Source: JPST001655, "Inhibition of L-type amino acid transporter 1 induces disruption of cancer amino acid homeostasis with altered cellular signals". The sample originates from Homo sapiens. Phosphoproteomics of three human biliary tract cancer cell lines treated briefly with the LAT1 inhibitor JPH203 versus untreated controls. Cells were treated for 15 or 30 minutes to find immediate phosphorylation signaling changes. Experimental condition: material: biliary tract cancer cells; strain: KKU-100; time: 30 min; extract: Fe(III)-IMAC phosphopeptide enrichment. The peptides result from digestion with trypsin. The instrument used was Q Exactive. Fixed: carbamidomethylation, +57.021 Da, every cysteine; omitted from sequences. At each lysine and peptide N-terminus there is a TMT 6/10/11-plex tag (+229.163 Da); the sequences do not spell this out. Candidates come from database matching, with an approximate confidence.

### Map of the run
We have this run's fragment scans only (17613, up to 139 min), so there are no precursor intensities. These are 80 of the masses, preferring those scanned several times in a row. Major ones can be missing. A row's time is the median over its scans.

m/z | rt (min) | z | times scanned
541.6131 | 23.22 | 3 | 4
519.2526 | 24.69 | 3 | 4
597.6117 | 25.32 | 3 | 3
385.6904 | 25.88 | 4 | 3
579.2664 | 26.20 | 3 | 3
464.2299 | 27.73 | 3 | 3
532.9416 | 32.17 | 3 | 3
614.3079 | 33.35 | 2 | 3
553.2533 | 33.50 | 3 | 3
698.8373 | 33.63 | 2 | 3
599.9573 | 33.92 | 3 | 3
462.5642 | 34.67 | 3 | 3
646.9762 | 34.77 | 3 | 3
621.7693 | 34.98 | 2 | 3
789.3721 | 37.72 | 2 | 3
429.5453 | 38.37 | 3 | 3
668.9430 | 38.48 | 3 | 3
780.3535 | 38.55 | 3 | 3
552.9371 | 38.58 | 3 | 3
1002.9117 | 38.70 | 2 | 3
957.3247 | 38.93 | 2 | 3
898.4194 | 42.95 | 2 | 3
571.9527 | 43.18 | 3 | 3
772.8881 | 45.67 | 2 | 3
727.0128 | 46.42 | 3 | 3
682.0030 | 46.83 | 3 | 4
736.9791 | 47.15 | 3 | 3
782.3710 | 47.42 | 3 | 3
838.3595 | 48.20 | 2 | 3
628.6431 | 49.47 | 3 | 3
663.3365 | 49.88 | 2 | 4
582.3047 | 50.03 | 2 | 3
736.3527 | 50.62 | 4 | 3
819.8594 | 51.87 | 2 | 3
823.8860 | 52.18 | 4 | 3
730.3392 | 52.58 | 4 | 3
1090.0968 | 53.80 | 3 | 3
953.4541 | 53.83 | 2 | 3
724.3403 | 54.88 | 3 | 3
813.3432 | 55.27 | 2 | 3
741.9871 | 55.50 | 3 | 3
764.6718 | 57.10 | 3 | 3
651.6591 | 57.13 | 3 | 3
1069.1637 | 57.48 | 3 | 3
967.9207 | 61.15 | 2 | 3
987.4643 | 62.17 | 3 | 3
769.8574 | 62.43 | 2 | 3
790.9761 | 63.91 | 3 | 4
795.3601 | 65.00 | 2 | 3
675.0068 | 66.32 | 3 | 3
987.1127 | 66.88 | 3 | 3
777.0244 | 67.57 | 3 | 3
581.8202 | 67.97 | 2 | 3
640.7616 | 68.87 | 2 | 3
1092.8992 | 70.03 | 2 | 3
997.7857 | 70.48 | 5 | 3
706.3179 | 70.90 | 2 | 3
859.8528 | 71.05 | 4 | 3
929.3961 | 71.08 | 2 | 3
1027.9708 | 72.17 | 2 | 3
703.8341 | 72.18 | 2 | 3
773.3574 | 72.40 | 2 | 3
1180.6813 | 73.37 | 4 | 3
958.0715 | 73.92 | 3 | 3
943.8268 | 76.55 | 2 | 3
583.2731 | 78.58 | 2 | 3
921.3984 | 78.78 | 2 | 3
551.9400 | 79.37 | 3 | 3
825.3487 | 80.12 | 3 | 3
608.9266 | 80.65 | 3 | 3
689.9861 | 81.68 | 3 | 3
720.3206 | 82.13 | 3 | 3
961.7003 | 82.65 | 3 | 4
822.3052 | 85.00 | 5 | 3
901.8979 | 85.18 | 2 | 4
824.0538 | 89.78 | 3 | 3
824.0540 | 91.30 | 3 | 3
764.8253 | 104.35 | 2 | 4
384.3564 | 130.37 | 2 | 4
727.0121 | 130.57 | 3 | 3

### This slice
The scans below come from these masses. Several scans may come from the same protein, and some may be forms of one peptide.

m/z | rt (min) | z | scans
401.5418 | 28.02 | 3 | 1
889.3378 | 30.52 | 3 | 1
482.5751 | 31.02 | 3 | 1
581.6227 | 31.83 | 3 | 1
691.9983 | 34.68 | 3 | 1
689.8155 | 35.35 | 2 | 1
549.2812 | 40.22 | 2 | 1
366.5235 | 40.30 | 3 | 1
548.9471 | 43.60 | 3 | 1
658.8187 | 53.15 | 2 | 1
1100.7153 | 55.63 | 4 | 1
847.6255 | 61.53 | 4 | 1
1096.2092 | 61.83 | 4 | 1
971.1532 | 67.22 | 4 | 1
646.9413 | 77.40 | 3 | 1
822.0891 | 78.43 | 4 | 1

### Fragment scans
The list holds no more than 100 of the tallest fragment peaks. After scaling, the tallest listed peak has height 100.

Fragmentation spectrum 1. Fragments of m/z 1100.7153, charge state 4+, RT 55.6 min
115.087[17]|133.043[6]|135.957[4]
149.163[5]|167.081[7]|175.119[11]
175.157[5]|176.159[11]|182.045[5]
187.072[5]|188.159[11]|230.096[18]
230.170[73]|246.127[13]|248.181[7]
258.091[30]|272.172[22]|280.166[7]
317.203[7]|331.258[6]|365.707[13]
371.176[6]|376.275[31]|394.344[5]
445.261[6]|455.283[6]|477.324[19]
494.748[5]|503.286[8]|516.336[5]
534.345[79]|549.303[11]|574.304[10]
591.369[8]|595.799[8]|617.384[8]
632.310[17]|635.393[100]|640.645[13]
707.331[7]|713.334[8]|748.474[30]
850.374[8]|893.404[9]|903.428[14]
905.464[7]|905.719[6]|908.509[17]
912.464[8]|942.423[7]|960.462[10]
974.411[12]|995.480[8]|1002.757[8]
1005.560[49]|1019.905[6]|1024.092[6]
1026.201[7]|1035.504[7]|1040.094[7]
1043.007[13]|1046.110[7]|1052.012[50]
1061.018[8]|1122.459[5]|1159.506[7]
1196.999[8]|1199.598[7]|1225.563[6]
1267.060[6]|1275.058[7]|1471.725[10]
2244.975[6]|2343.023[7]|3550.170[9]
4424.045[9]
Top hit: SQEREETES[Phospho]KCDS[Phospho]EGEEDEEDM[Oxidation]EPCLTGTK via the M+2 peak
Confidence: 55%
Also possible: SQEREET[Phospho]ESKCDS[Phospho]EGEEDEEDM[Oxidation]EPCLTGTK via the M+2 peak [30%]
Same sequence; the site is what is uncertain.
Assignments (best match):
133.043,imm C(cam)
187.072,EG internal
230.096,PC-CO internal
230.170,whole tag
258.091,PC internal
317.203,b1
365.707,b4^2
371.176,PCL internal
376.275,y1
445.261,b2
477.324,y2
494.748,b6^2
503.286,y7^2
516.336,y3-H2O
534.345,y3
574.304,b3
617.384,y4-H2O
635.393,y4
748.474,y5
908.509,y6
960.462,b12-H3PO4^2
1005.560,y7

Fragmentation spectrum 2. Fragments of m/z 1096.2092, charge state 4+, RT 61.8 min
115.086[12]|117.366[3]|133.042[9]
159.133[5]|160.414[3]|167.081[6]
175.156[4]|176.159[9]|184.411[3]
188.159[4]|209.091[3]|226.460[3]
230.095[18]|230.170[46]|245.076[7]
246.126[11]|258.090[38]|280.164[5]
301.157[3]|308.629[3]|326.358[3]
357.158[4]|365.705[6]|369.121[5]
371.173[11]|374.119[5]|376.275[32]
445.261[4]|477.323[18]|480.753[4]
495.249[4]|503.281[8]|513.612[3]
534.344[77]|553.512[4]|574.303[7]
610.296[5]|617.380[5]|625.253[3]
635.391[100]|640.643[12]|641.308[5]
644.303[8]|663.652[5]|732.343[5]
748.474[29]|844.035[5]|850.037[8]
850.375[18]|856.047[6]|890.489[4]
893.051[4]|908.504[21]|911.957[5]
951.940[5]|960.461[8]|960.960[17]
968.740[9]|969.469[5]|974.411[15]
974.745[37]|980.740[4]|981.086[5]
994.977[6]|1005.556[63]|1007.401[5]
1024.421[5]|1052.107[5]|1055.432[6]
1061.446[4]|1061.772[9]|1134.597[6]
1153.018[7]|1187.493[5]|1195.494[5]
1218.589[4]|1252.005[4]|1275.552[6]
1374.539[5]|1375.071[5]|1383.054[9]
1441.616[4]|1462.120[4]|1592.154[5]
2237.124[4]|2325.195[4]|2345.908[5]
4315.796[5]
Top hit: SQEREETES[Phospho]KCDS[Phospho]EGEEDEEDMEPCLTGTK
Confidence: 85%
Also possible: SQEREET[Phospho]ESKCDS[Phospho]EGEEDEEDMEPCLTGTK [10%]
Same sequence; the site is what is uncertain.
Assignments (best match):
133.042,imm C(cam)
230.095,PC-CO internal
230.170,whole tag
245.076,ED internal
258.090,PC internal
365.705,b4^2
371.173,PCL internal
374.119,EED internal
376.275,y1
445.261,b2
477.323,y2
503.281,y7^2
534.344,y3
574.303,b3
617.380,y4-H2O
635.391,y4
644.303,b9-H3PO4^2
748.474,y5
890.489,y6-H2O
908.504,y6
951.940,b11^2
960.461,b12-H3PO4^2
960.960,b12-H3PO4^2 isotope
1005.556,y7
1134.597,y8

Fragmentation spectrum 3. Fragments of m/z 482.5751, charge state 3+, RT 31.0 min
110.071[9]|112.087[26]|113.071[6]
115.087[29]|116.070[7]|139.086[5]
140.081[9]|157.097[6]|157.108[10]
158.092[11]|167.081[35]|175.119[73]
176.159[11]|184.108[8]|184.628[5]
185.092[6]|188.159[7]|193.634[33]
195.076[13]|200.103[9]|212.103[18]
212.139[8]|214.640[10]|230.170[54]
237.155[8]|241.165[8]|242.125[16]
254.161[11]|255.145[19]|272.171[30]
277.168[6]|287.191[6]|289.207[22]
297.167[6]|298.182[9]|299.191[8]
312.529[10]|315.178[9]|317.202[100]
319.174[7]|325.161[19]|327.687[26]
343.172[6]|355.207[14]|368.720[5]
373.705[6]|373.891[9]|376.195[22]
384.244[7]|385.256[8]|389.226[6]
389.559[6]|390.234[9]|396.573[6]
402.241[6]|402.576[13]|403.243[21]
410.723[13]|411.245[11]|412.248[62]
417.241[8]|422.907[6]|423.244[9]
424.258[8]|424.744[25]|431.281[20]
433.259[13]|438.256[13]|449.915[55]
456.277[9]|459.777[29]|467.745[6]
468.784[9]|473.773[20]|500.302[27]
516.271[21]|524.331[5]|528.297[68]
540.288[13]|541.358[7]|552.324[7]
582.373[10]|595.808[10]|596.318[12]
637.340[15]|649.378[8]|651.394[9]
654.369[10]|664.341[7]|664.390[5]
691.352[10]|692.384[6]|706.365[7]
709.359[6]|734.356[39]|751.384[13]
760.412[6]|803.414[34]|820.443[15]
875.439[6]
Top hit: SPNPS[Phospho]PERPR
Confidence: 99%
Assignments:
112.087,imm R-NH3
157.108,y1-H2O
158.092,y1-NH3
175.119,y1
214.640,y3^2
230.170,whole tag
254.161,y2-H2O
255.145,y2-NH3
272.171,y2
289.207,a1
317.202,b1
319.174,y5-NH3^2
327.687,y5^2
410.723,y7-H3PO4^2
411.245,y3-NH3
449.915,parent-H3PO4^3
467.745,y8-H3PO4^2
500.302,a3
516.271,y9-H3PO4^2
528.297,b3
540.288,y4-NH3
637.340,y5-NH3
654.369,y5
820.443,y7-H3PO4

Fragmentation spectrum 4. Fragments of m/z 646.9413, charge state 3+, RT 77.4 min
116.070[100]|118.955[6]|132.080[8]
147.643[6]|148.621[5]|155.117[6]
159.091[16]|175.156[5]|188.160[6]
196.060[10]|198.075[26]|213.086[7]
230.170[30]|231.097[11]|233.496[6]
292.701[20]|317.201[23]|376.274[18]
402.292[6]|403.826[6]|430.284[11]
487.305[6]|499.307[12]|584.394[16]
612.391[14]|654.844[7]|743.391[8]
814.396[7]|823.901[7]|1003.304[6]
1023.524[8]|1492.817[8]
Top hit: SLS[Phospho]LES[Phospho]TDRGSWDP
Confidence: 35%
Also possible: SLS[Phospho]LESTDRGS[Phospho]WDP [25%]; SLS[Phospho]LEST[Phospho]DRGSWDP [20%]
Same sequence; the site is what is uncertain.
Assignments (best match):
116.070,y1
159.091,imm W
213.086,y2-H2O
230.170,whole tag
231.097,y2
317.201,b1
402.292,a2
430.284,b2
499.307,b3-H3PO4
612.391,b4-H3PO4

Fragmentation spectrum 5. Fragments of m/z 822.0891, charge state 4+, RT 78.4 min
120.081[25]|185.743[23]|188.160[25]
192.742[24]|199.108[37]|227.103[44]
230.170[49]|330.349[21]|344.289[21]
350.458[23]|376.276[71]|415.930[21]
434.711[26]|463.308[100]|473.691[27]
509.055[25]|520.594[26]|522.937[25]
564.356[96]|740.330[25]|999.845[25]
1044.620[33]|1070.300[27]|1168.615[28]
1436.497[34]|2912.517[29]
Top hit: none found

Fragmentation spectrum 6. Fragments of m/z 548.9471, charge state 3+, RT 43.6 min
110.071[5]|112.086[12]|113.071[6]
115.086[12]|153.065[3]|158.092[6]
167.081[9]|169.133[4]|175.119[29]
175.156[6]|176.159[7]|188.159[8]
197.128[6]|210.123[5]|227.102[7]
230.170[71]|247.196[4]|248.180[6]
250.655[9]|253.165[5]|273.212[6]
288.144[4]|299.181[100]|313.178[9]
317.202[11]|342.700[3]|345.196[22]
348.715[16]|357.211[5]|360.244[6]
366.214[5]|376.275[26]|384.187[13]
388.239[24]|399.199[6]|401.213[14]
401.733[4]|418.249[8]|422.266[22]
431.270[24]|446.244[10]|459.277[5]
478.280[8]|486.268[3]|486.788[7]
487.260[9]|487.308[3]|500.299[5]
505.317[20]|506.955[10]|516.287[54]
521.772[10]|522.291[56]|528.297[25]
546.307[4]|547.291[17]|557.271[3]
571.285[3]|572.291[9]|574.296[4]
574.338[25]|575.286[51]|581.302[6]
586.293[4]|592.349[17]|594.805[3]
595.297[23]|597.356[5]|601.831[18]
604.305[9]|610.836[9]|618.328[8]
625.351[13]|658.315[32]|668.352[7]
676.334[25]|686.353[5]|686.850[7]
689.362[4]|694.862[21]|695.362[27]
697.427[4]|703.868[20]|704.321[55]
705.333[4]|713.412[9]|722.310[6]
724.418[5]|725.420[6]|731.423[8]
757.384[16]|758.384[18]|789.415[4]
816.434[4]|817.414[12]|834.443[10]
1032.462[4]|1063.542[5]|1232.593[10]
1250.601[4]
Top hit: DTEELRS[Phospho]EK
Confidence: 99%
Assignments:
112.086,imm R-NH3
230.170,whole tag
253.165,y2^2
317.202,a1
345.196,b1
376.275,y1
418.249,a2
422.266,y5-H3PO4^2
446.244,b2
486.788,y6-H3PO4^2
487.260,b6^2
487.308,y2-H2O
505.317,y2
516.287,parent-H3PO4^3
521.772,b7-H3PO4^2
547.291,a3
557.271,b3-H2O
574.338,y3-H3PO4
575.286,b3
586.293,b8-H3PO4^2
601.831,y8-H3PO4^2
789.415,a5
817.414,b5

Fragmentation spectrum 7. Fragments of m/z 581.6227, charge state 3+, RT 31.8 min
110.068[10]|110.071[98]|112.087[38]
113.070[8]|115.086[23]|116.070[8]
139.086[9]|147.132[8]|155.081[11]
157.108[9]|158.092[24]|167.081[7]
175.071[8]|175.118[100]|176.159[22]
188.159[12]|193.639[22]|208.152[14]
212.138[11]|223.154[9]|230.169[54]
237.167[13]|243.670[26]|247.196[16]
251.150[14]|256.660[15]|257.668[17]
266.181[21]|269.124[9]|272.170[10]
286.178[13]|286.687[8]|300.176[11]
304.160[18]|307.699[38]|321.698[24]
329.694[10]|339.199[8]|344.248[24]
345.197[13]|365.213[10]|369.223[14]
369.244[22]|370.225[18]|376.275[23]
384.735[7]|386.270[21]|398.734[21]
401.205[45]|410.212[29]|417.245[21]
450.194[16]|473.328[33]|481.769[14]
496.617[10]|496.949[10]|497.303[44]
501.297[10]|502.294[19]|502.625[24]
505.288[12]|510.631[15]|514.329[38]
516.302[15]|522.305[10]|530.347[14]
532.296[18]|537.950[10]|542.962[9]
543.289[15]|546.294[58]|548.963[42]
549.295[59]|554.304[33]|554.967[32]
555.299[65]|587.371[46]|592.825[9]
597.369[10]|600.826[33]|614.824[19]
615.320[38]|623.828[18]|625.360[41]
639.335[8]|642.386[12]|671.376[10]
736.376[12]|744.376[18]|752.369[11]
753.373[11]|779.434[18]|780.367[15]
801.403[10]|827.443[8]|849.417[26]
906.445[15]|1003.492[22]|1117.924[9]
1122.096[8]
Top hit: RQQPGPS[Phospho]EHIER
Confidence: 99%
Assignments:
110.071,imm H
112.087,imm R-NH3
157.108,y1-H2O
158.092,y1-NH3
175.118,y1
193.639,b1^2
230.169,whole tag
257.668,b2^2
304.160,y2
321.698,b3^2
370.225,b4^2
386.270,b1
398.734,b5^2
417.245,y3
481.769,b7-H3PO4^2
497.303,b2-NH3
514.329,b2
546.294,b8-H3PO4^2
548.963,parent-H3PO4^3
549.295,parent-H3PO4^3 isotope
554.304,y4
614.824,b9-H3PO4^2
625.360,b3-NH3
642.386,b3
752.369,y6-H3PO4
779.434,b5-NH3
849.417,y7-H3PO4
906.445,y8-H3PO4
1003.492,y9-H3PO4

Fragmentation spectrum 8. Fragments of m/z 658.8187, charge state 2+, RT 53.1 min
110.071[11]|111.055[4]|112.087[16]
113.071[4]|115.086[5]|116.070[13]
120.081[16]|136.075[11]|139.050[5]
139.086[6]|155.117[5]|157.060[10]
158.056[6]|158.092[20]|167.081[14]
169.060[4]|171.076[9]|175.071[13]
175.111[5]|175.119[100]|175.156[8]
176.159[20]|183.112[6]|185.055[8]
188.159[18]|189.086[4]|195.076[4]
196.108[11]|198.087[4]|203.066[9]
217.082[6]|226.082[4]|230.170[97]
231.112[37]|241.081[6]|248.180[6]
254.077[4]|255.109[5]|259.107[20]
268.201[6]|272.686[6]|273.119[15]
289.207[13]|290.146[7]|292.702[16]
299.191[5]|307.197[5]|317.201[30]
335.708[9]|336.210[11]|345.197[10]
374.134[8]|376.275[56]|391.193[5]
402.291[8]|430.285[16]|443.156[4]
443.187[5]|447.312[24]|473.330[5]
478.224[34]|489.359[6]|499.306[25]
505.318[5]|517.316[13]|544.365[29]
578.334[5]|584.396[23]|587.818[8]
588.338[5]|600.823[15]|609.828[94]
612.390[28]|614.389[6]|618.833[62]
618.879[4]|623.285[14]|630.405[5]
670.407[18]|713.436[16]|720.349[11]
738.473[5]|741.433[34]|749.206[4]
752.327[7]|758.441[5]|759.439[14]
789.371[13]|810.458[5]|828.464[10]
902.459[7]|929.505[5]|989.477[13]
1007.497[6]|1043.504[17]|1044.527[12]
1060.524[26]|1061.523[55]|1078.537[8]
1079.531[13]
Top hit: SLS[Phospho]LESTDR
Confidence: 85%
Also possible: SLSLES[Phospho]TDR [10%]
Same sequence; the site is what is uncertain.
Assignments (best match):
112.087,imm R-NH3
158.092,y1-NH3
175.119,y1
230.170,whole tag
273.119,y2-NH3
289.207,a1
290.146,y2
317.201,b1
391.193,y3
402.291,a2
430.285,b2
478.224,y4
499.306,b3-H3PO4
609.828,parent-H3PO4^2
612.390,b4-H3PO4
720.349,y6
741.433,b5-H3PO4
789.371,y7-H3PO4
828.464,b6-H3PO4
902.459,y8-H3PO4
929.505,b7-H3PO4

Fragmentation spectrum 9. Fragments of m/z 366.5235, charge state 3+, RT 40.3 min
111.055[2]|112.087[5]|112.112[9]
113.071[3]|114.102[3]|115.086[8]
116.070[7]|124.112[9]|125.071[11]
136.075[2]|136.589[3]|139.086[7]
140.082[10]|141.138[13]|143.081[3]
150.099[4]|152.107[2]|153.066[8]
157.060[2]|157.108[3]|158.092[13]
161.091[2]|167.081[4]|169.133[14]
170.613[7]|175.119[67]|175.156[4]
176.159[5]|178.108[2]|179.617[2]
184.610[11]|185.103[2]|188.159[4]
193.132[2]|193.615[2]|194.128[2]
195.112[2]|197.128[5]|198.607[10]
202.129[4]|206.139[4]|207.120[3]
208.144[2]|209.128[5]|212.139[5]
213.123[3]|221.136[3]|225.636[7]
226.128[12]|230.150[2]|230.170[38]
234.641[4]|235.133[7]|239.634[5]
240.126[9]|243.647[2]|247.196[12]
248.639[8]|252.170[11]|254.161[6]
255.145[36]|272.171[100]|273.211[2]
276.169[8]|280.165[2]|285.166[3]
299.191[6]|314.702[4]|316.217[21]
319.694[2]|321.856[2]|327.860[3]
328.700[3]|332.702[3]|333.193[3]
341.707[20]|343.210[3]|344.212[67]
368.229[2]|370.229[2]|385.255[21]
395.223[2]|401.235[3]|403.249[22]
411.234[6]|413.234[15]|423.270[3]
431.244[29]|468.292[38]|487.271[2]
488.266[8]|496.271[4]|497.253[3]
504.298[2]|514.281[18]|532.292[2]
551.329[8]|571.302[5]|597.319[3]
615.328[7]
Top hit: NSTT[Phospho]LPR
Confidence: 98%
Assignments:
112.087,imm R-NH3
136.589,y2^2
157.108,y1-H2O
158.092,y1-NH3
175.119,y1
193.132,y3^2
230.170,whole tag
254.161,y2-H2O
255.145,y2-NH3
272.171,y2
316.217,a1
344.212,b1
368.229,y3-NH3
385.255,y3
403.249,a2
413.234,b2-H2O
431.244,b2
468.292,y4-H3PO4
504.298,a3
514.281,b3-H2O
532.292,b3
615.328,b4-H3PO4

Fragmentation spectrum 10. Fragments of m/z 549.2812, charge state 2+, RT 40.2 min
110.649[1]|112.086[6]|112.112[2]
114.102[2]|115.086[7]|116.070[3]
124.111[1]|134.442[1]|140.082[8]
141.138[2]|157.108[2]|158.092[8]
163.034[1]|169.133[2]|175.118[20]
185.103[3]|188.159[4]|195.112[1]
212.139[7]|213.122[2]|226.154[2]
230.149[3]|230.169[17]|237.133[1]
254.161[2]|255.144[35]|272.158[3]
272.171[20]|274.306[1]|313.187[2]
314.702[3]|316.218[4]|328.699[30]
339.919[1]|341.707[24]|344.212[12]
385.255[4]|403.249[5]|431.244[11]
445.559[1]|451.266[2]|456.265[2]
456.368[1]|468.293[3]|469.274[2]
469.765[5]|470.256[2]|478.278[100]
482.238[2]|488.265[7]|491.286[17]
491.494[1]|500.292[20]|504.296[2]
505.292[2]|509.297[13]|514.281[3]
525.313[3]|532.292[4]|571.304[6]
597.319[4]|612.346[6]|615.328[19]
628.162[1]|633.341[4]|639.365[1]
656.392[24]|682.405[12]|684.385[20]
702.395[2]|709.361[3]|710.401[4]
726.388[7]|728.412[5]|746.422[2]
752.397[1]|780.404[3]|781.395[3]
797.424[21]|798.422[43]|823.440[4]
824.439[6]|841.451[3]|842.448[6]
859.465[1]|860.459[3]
Same neutral mass as scan 9, at another charge and at about the same time. Recurring here: that scan's b1, b2, b3, y1, y2 and y3.
Top hit: NSTT[Phospho]LPR
Confidence: 95%
Also possible: NST[Phospho]TLPR [5%]
Same sequence; the site is what is uncertain.
Assignments (best match):
112.086,imm R-NH3
157.108,y1-H2O
158.092,y1-NH3
175.118,y1
230.169,whole tag
254.161,y2-H2O
255.144,y2-NH3
272.171,y2
316.218,a1
344.212,b1
385.255,y3
403.249,a2
431.244,b2
468.293,y4-H3PO4
500.292,parent-H3PO4^2
504.296,a3
514.281,b3-H2O
532.292,b3
615.328,b4-H3PO4
728.412,b5-H3PO4

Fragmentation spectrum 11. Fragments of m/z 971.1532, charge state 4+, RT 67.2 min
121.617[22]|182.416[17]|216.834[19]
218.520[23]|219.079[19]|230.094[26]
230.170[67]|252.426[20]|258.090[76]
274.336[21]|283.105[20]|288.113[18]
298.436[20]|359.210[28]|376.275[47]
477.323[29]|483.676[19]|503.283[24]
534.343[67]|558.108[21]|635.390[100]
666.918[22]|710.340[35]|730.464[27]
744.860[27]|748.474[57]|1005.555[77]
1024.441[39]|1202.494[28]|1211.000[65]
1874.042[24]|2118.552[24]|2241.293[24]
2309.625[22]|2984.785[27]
Against scan 2, this peptide measures about 500.22 Da lighter. Shared peaks include that scan's y1, y2, y3, y4, y5, y7 and y7^2.
Top hit: EET[Phospho]ESKCDS[Phospho]EGEEDEEDMEPCLTGTK
Confidence: 55%
Also possible: EETES[Phospho]KCDS[Phospho]EGEEDEEDMEPCLTGTK [20%]; EET[Phospho]ES[Phospho]KCDSEGEEDEEDMEPCLTGTK [15%]
Same sequence; the site is what is uncertain.
Assignments (best match):
230.094,PC-CO internal
230.170,whole tag
258.090,PC internal
359.210,b1
376.275,y1
477.323,y2
503.283,y7^2
534.343,y3
635.390,y4
710.340,b8-H3PO4^2
730.464,y5-H2O
748.474,y5
1005.555,y7

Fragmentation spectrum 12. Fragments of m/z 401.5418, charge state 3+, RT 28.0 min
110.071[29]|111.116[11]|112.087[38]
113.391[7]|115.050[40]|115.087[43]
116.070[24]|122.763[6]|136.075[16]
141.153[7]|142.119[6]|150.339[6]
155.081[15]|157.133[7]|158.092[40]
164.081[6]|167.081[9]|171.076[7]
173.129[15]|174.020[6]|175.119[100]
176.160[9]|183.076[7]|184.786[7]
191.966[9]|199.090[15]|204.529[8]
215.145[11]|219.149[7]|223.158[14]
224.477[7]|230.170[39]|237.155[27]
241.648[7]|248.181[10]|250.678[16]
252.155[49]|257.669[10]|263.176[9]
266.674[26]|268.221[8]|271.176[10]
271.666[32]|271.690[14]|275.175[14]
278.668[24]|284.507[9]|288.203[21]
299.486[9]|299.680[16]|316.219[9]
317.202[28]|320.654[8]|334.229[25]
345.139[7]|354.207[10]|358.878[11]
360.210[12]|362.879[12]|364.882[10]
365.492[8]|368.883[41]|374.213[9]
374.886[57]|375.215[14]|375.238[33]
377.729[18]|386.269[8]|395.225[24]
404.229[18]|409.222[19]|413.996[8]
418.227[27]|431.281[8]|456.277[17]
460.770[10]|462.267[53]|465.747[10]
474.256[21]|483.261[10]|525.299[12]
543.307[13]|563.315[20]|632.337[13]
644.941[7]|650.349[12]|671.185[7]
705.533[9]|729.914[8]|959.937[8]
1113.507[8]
Top hit: SRS[Phospho]TSSLR
Confidence: 98%
Assignments:
112.087,imm R-NH3
158.092,y1-NH3
175.119,y1
230.170,whole tag
237.155,b2^2
271.176,y2-NH3
271.666,b3-H3PO4^2
288.203,y2
317.202,b1
320.654,b3^2
368.883,parent-H3PO4^3
375.238,y3
409.222,b6-H3PO4^2
456.277,b2-NH3
462.267,y4
563.315,y5
632.337,y6-H3PO4

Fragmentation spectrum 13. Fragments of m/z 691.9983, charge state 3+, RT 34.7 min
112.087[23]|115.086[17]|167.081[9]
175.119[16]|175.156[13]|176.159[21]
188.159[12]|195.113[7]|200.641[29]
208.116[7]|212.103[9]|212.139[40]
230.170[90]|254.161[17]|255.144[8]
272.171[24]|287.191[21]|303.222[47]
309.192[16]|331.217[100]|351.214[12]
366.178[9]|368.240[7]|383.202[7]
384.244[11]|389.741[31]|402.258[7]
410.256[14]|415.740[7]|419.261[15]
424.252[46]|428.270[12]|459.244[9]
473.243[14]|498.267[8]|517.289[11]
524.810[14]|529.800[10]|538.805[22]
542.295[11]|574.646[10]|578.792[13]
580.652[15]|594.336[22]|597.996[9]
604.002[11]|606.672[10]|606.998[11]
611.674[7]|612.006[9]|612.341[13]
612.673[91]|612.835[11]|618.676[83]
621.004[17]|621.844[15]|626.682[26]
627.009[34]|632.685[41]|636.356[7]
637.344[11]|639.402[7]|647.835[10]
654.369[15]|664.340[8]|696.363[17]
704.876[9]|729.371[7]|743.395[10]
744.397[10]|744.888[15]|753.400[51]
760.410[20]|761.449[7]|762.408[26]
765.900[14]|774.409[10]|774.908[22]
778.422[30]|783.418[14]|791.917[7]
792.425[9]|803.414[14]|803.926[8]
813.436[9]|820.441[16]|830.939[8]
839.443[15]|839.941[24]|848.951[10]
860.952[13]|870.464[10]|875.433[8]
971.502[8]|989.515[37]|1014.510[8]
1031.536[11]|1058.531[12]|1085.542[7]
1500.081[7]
Relative to scan 3, this peptide measures about 628.27 Da heavier. Shared peaks include scan 3's y1, y2 and y5.
Top hit: TPPPRS[Phospho]PNPS[Phospho]PERPR
Confidence: 98%
Assignments:
112.087,imm R-NH3
175.119,y1
230.170,whole tag
254.161,y2-H2O
255.144,y2-NH3
272.171,y2
303.222,a1
331.217,b1
351.214,PPR internal
383.202,PER internal
389.741,b5^2
410.256,b2-H2O
424.252,b6-H3PO4^2
428.270,b2
473.243,b6^2
529.800,b8-H3PO4^2
578.792,b8^2
636.356,y5-H2O
637.344,y5-NH3
654.369,y5
761.449,b5-NH3
820.441,y7-H3PO4
1031.536,y9-H3PO4

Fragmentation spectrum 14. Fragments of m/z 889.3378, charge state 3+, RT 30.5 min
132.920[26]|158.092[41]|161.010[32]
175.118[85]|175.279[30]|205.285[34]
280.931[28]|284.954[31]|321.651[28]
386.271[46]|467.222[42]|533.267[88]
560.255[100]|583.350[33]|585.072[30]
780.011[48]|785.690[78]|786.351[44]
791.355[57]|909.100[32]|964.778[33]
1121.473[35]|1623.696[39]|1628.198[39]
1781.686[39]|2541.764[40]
Top hit: RQS[Phospho]SS[Phospho]SAGDS[Phospho]DGEREDSAAER
Confidence: 15%
Also possible: RQS[Phospho]S[Phospho]SSAGDS[Phospho]DGEREDSAAER [10%]; RQS[Phospho]S[Phospho]S[Phospho]SAGDSDGEREDSAAER [10%]; RQS[Phospho]SSS[Phospho]AGDS[Phospho]DGEREDSAAER [10%]
Same sequence; the site is what is uncertain.
Assignments (best match):
158.092,y1-NH3
175.118,y1
386.271,b1
467.222,y8^2
533.267,y5
560.255,y10^2
583.350,b3-H3PO4

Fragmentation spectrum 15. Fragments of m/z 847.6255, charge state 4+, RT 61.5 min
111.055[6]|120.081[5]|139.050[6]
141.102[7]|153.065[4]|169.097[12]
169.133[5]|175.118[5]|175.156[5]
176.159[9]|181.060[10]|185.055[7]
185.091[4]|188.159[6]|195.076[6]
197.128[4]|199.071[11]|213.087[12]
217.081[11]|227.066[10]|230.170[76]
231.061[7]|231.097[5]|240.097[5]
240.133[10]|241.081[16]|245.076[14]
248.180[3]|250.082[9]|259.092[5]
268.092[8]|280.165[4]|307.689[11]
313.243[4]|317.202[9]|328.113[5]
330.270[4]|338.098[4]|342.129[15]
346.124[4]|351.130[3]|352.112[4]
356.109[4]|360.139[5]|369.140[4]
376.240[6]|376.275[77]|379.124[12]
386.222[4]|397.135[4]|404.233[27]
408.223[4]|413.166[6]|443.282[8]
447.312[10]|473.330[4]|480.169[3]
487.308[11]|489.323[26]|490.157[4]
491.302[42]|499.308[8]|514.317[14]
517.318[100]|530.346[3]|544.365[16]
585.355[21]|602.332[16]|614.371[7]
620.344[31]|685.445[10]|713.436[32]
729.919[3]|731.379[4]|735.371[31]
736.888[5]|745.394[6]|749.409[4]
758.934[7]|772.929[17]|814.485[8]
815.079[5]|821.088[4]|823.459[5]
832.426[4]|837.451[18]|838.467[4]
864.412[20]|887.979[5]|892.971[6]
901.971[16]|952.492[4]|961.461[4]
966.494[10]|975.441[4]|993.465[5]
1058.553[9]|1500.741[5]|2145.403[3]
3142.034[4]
Top hit: SSLPVTEDEKEEES[Phospho]S[Phospho]EEEDEDK
Confidence: 99%
Assignments:
169.133,PV-CO internal
197.128,PV internal
213.087,TE-H2O internal
217.081,ED-CO internal
227.066,ED-H2O internal
230.170,whole tag
231.097,TE internal
241.081,EE-H2O internal
245.076,ED internal
259.092,EE internal
317.202,b1
328.113,TED-H2O internal
346.124,TED internal
376.240,a2
376.275,y1
386.222,b2-H2O
404.233,b2
487.308,EK internal
489.323,a3
491.302,y2
499.308,b3-H2O
517.318,b3
602.332,y3-H2O
614.371,b4
620.344,y3
685.445,a5
713.436,b5
731.379,EDEK internal
735.371,y4
745.394,EKEE internal
772.929,b10^2
814.485,b6
837.451,b11^2
864.412,y5
892.971,b12-H2O^2
901.971,b12^2
966.494,b13^2
975.441,y6-H2O
1058.553,b8

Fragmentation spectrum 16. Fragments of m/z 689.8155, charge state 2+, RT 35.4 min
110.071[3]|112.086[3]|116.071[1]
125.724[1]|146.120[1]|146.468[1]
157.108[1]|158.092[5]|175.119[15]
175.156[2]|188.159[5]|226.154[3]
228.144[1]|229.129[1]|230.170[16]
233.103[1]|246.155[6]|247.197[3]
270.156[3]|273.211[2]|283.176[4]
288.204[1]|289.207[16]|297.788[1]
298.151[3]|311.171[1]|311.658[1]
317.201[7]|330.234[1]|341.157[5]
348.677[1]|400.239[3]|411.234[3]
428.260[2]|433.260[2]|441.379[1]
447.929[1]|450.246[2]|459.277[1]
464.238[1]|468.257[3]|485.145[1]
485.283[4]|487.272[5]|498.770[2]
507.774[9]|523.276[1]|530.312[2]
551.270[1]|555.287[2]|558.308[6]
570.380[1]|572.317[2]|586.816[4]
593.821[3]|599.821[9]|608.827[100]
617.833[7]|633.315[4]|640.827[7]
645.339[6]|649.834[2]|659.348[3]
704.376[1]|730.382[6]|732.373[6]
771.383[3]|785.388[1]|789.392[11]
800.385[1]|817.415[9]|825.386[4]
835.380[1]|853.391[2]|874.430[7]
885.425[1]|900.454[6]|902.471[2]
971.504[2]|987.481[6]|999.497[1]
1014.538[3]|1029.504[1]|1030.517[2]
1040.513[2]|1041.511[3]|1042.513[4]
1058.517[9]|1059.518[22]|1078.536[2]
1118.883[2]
Top hit: SM[Oxidation]SASSGLS[Phospho]AR
Confidence: 95%
Assignments:
112.086,imm R-NH3
157.108,y1-H2O
158.092,y1-NH3
175.119,y1
228.144,y2-H2O
229.129,y2-NH3
230.170,whole tag
246.155,y2
289.207,a1
317.201,b1
400.239,b2-CH4SO
428.260,y4-H3PO4
464.238,b2
485.283,y5-H3PO4
487.272,b3-CH4SO
523.276,a3
551.270,b3
558.308,b4-CH4SO
572.317,y6-H3PO4
640.827,parent-H3PO4^2
645.339,b5-CH4SO
659.348,y7-H3PO4
730.382,y8-H3PO4
732.373,b6-CH4SO
789.392,b7-CH4SO
817.415,y9-H3PO4
835.380,b7-H2O
853.391,b7
902.471,b8-CH4SO

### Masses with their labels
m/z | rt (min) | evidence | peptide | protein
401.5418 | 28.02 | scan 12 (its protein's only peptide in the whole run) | SRS[Phospho]TSSLR | PDE4D (rests on one peptide)
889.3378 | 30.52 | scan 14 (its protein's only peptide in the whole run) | RQS[Phospho]SS[Phospho]SAGDS[Phospho]DGEREDSAAER (only a guess) | NAA38, if the peptide is right (rests on one peptide)
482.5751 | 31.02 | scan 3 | SPNPS[Phospho]PERPR | CEP89
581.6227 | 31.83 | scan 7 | RQQPGPS[Phospho]EHIER | VASP
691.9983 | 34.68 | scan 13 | TPPPRS[Phospho]PNPS[Phospho]PERPR | CEP89
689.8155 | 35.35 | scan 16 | SM[Oxidation]SASSGLS[Phospho]AR | CDC42BPA
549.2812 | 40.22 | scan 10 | NSTT[Phospho]LPR (site uncertain) | VASP
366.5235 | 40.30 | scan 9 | NSTT[Phospho]LPR | VASP
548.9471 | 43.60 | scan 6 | DTEELRS[Phospho]EK | CDC42BPA
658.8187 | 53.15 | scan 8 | SLS[Phospho]LESTDR (site uncertain) | CDC42BPA
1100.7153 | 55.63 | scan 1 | SQEREETES[Phospho]KCDS[Phospho]EGEEDEEDM[Oxidation]EPCLTGTK via the M+2 peak (site uncertain) | ARID4A
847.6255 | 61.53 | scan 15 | SSLPVTEDEKEEES[Phospho]S[Phospho]EEEDEDK | ARID4A
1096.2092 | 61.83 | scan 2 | SQEREETES[Phospho]KCDS[Phospho]EGEEDEEDMEPCLTGTK (site uncertain) | ARID4A
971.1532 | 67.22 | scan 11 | EET[Phospho]ESKCDS[Phospho]EGEEDEEDMEPCLTGTK (site uncertain) | ARID4A
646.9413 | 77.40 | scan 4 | SLS[Phospho]LES[Phospho]TDRGSWDP (site uncertain) | CDC42BPA
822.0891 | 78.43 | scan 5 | unknown | -

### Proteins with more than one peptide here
- Scans 1, 2, 11 and 15: 3 peptides of AT-rich interactive domain-containing protein 4A (ARID4A, P29374). These scans cover residues 146-167 and 549-578 of its 1257 residues.
- Scans 3 and 13: 2 peptides of Centrosomal protein of 89 kDa (CEP89, Q96ST8). These scans cover residues 35-49 of its 783 residues.
- Scans 4, 6, 8 and 16: 4 peptides of Serine/threonine-protein kinase MRCK alpha (CDC42BPA, Q5VT25). These scans cover residues 934-942, 1627-1637 and 1719-1732 of its 1732 residues.
- Scans 7, 9 and 10: 2 peptides of Vasodilator-stimulated phosphoprotein (VASP, P50552). These scans cover residues 143-154 and 313-319 of its 380 residues.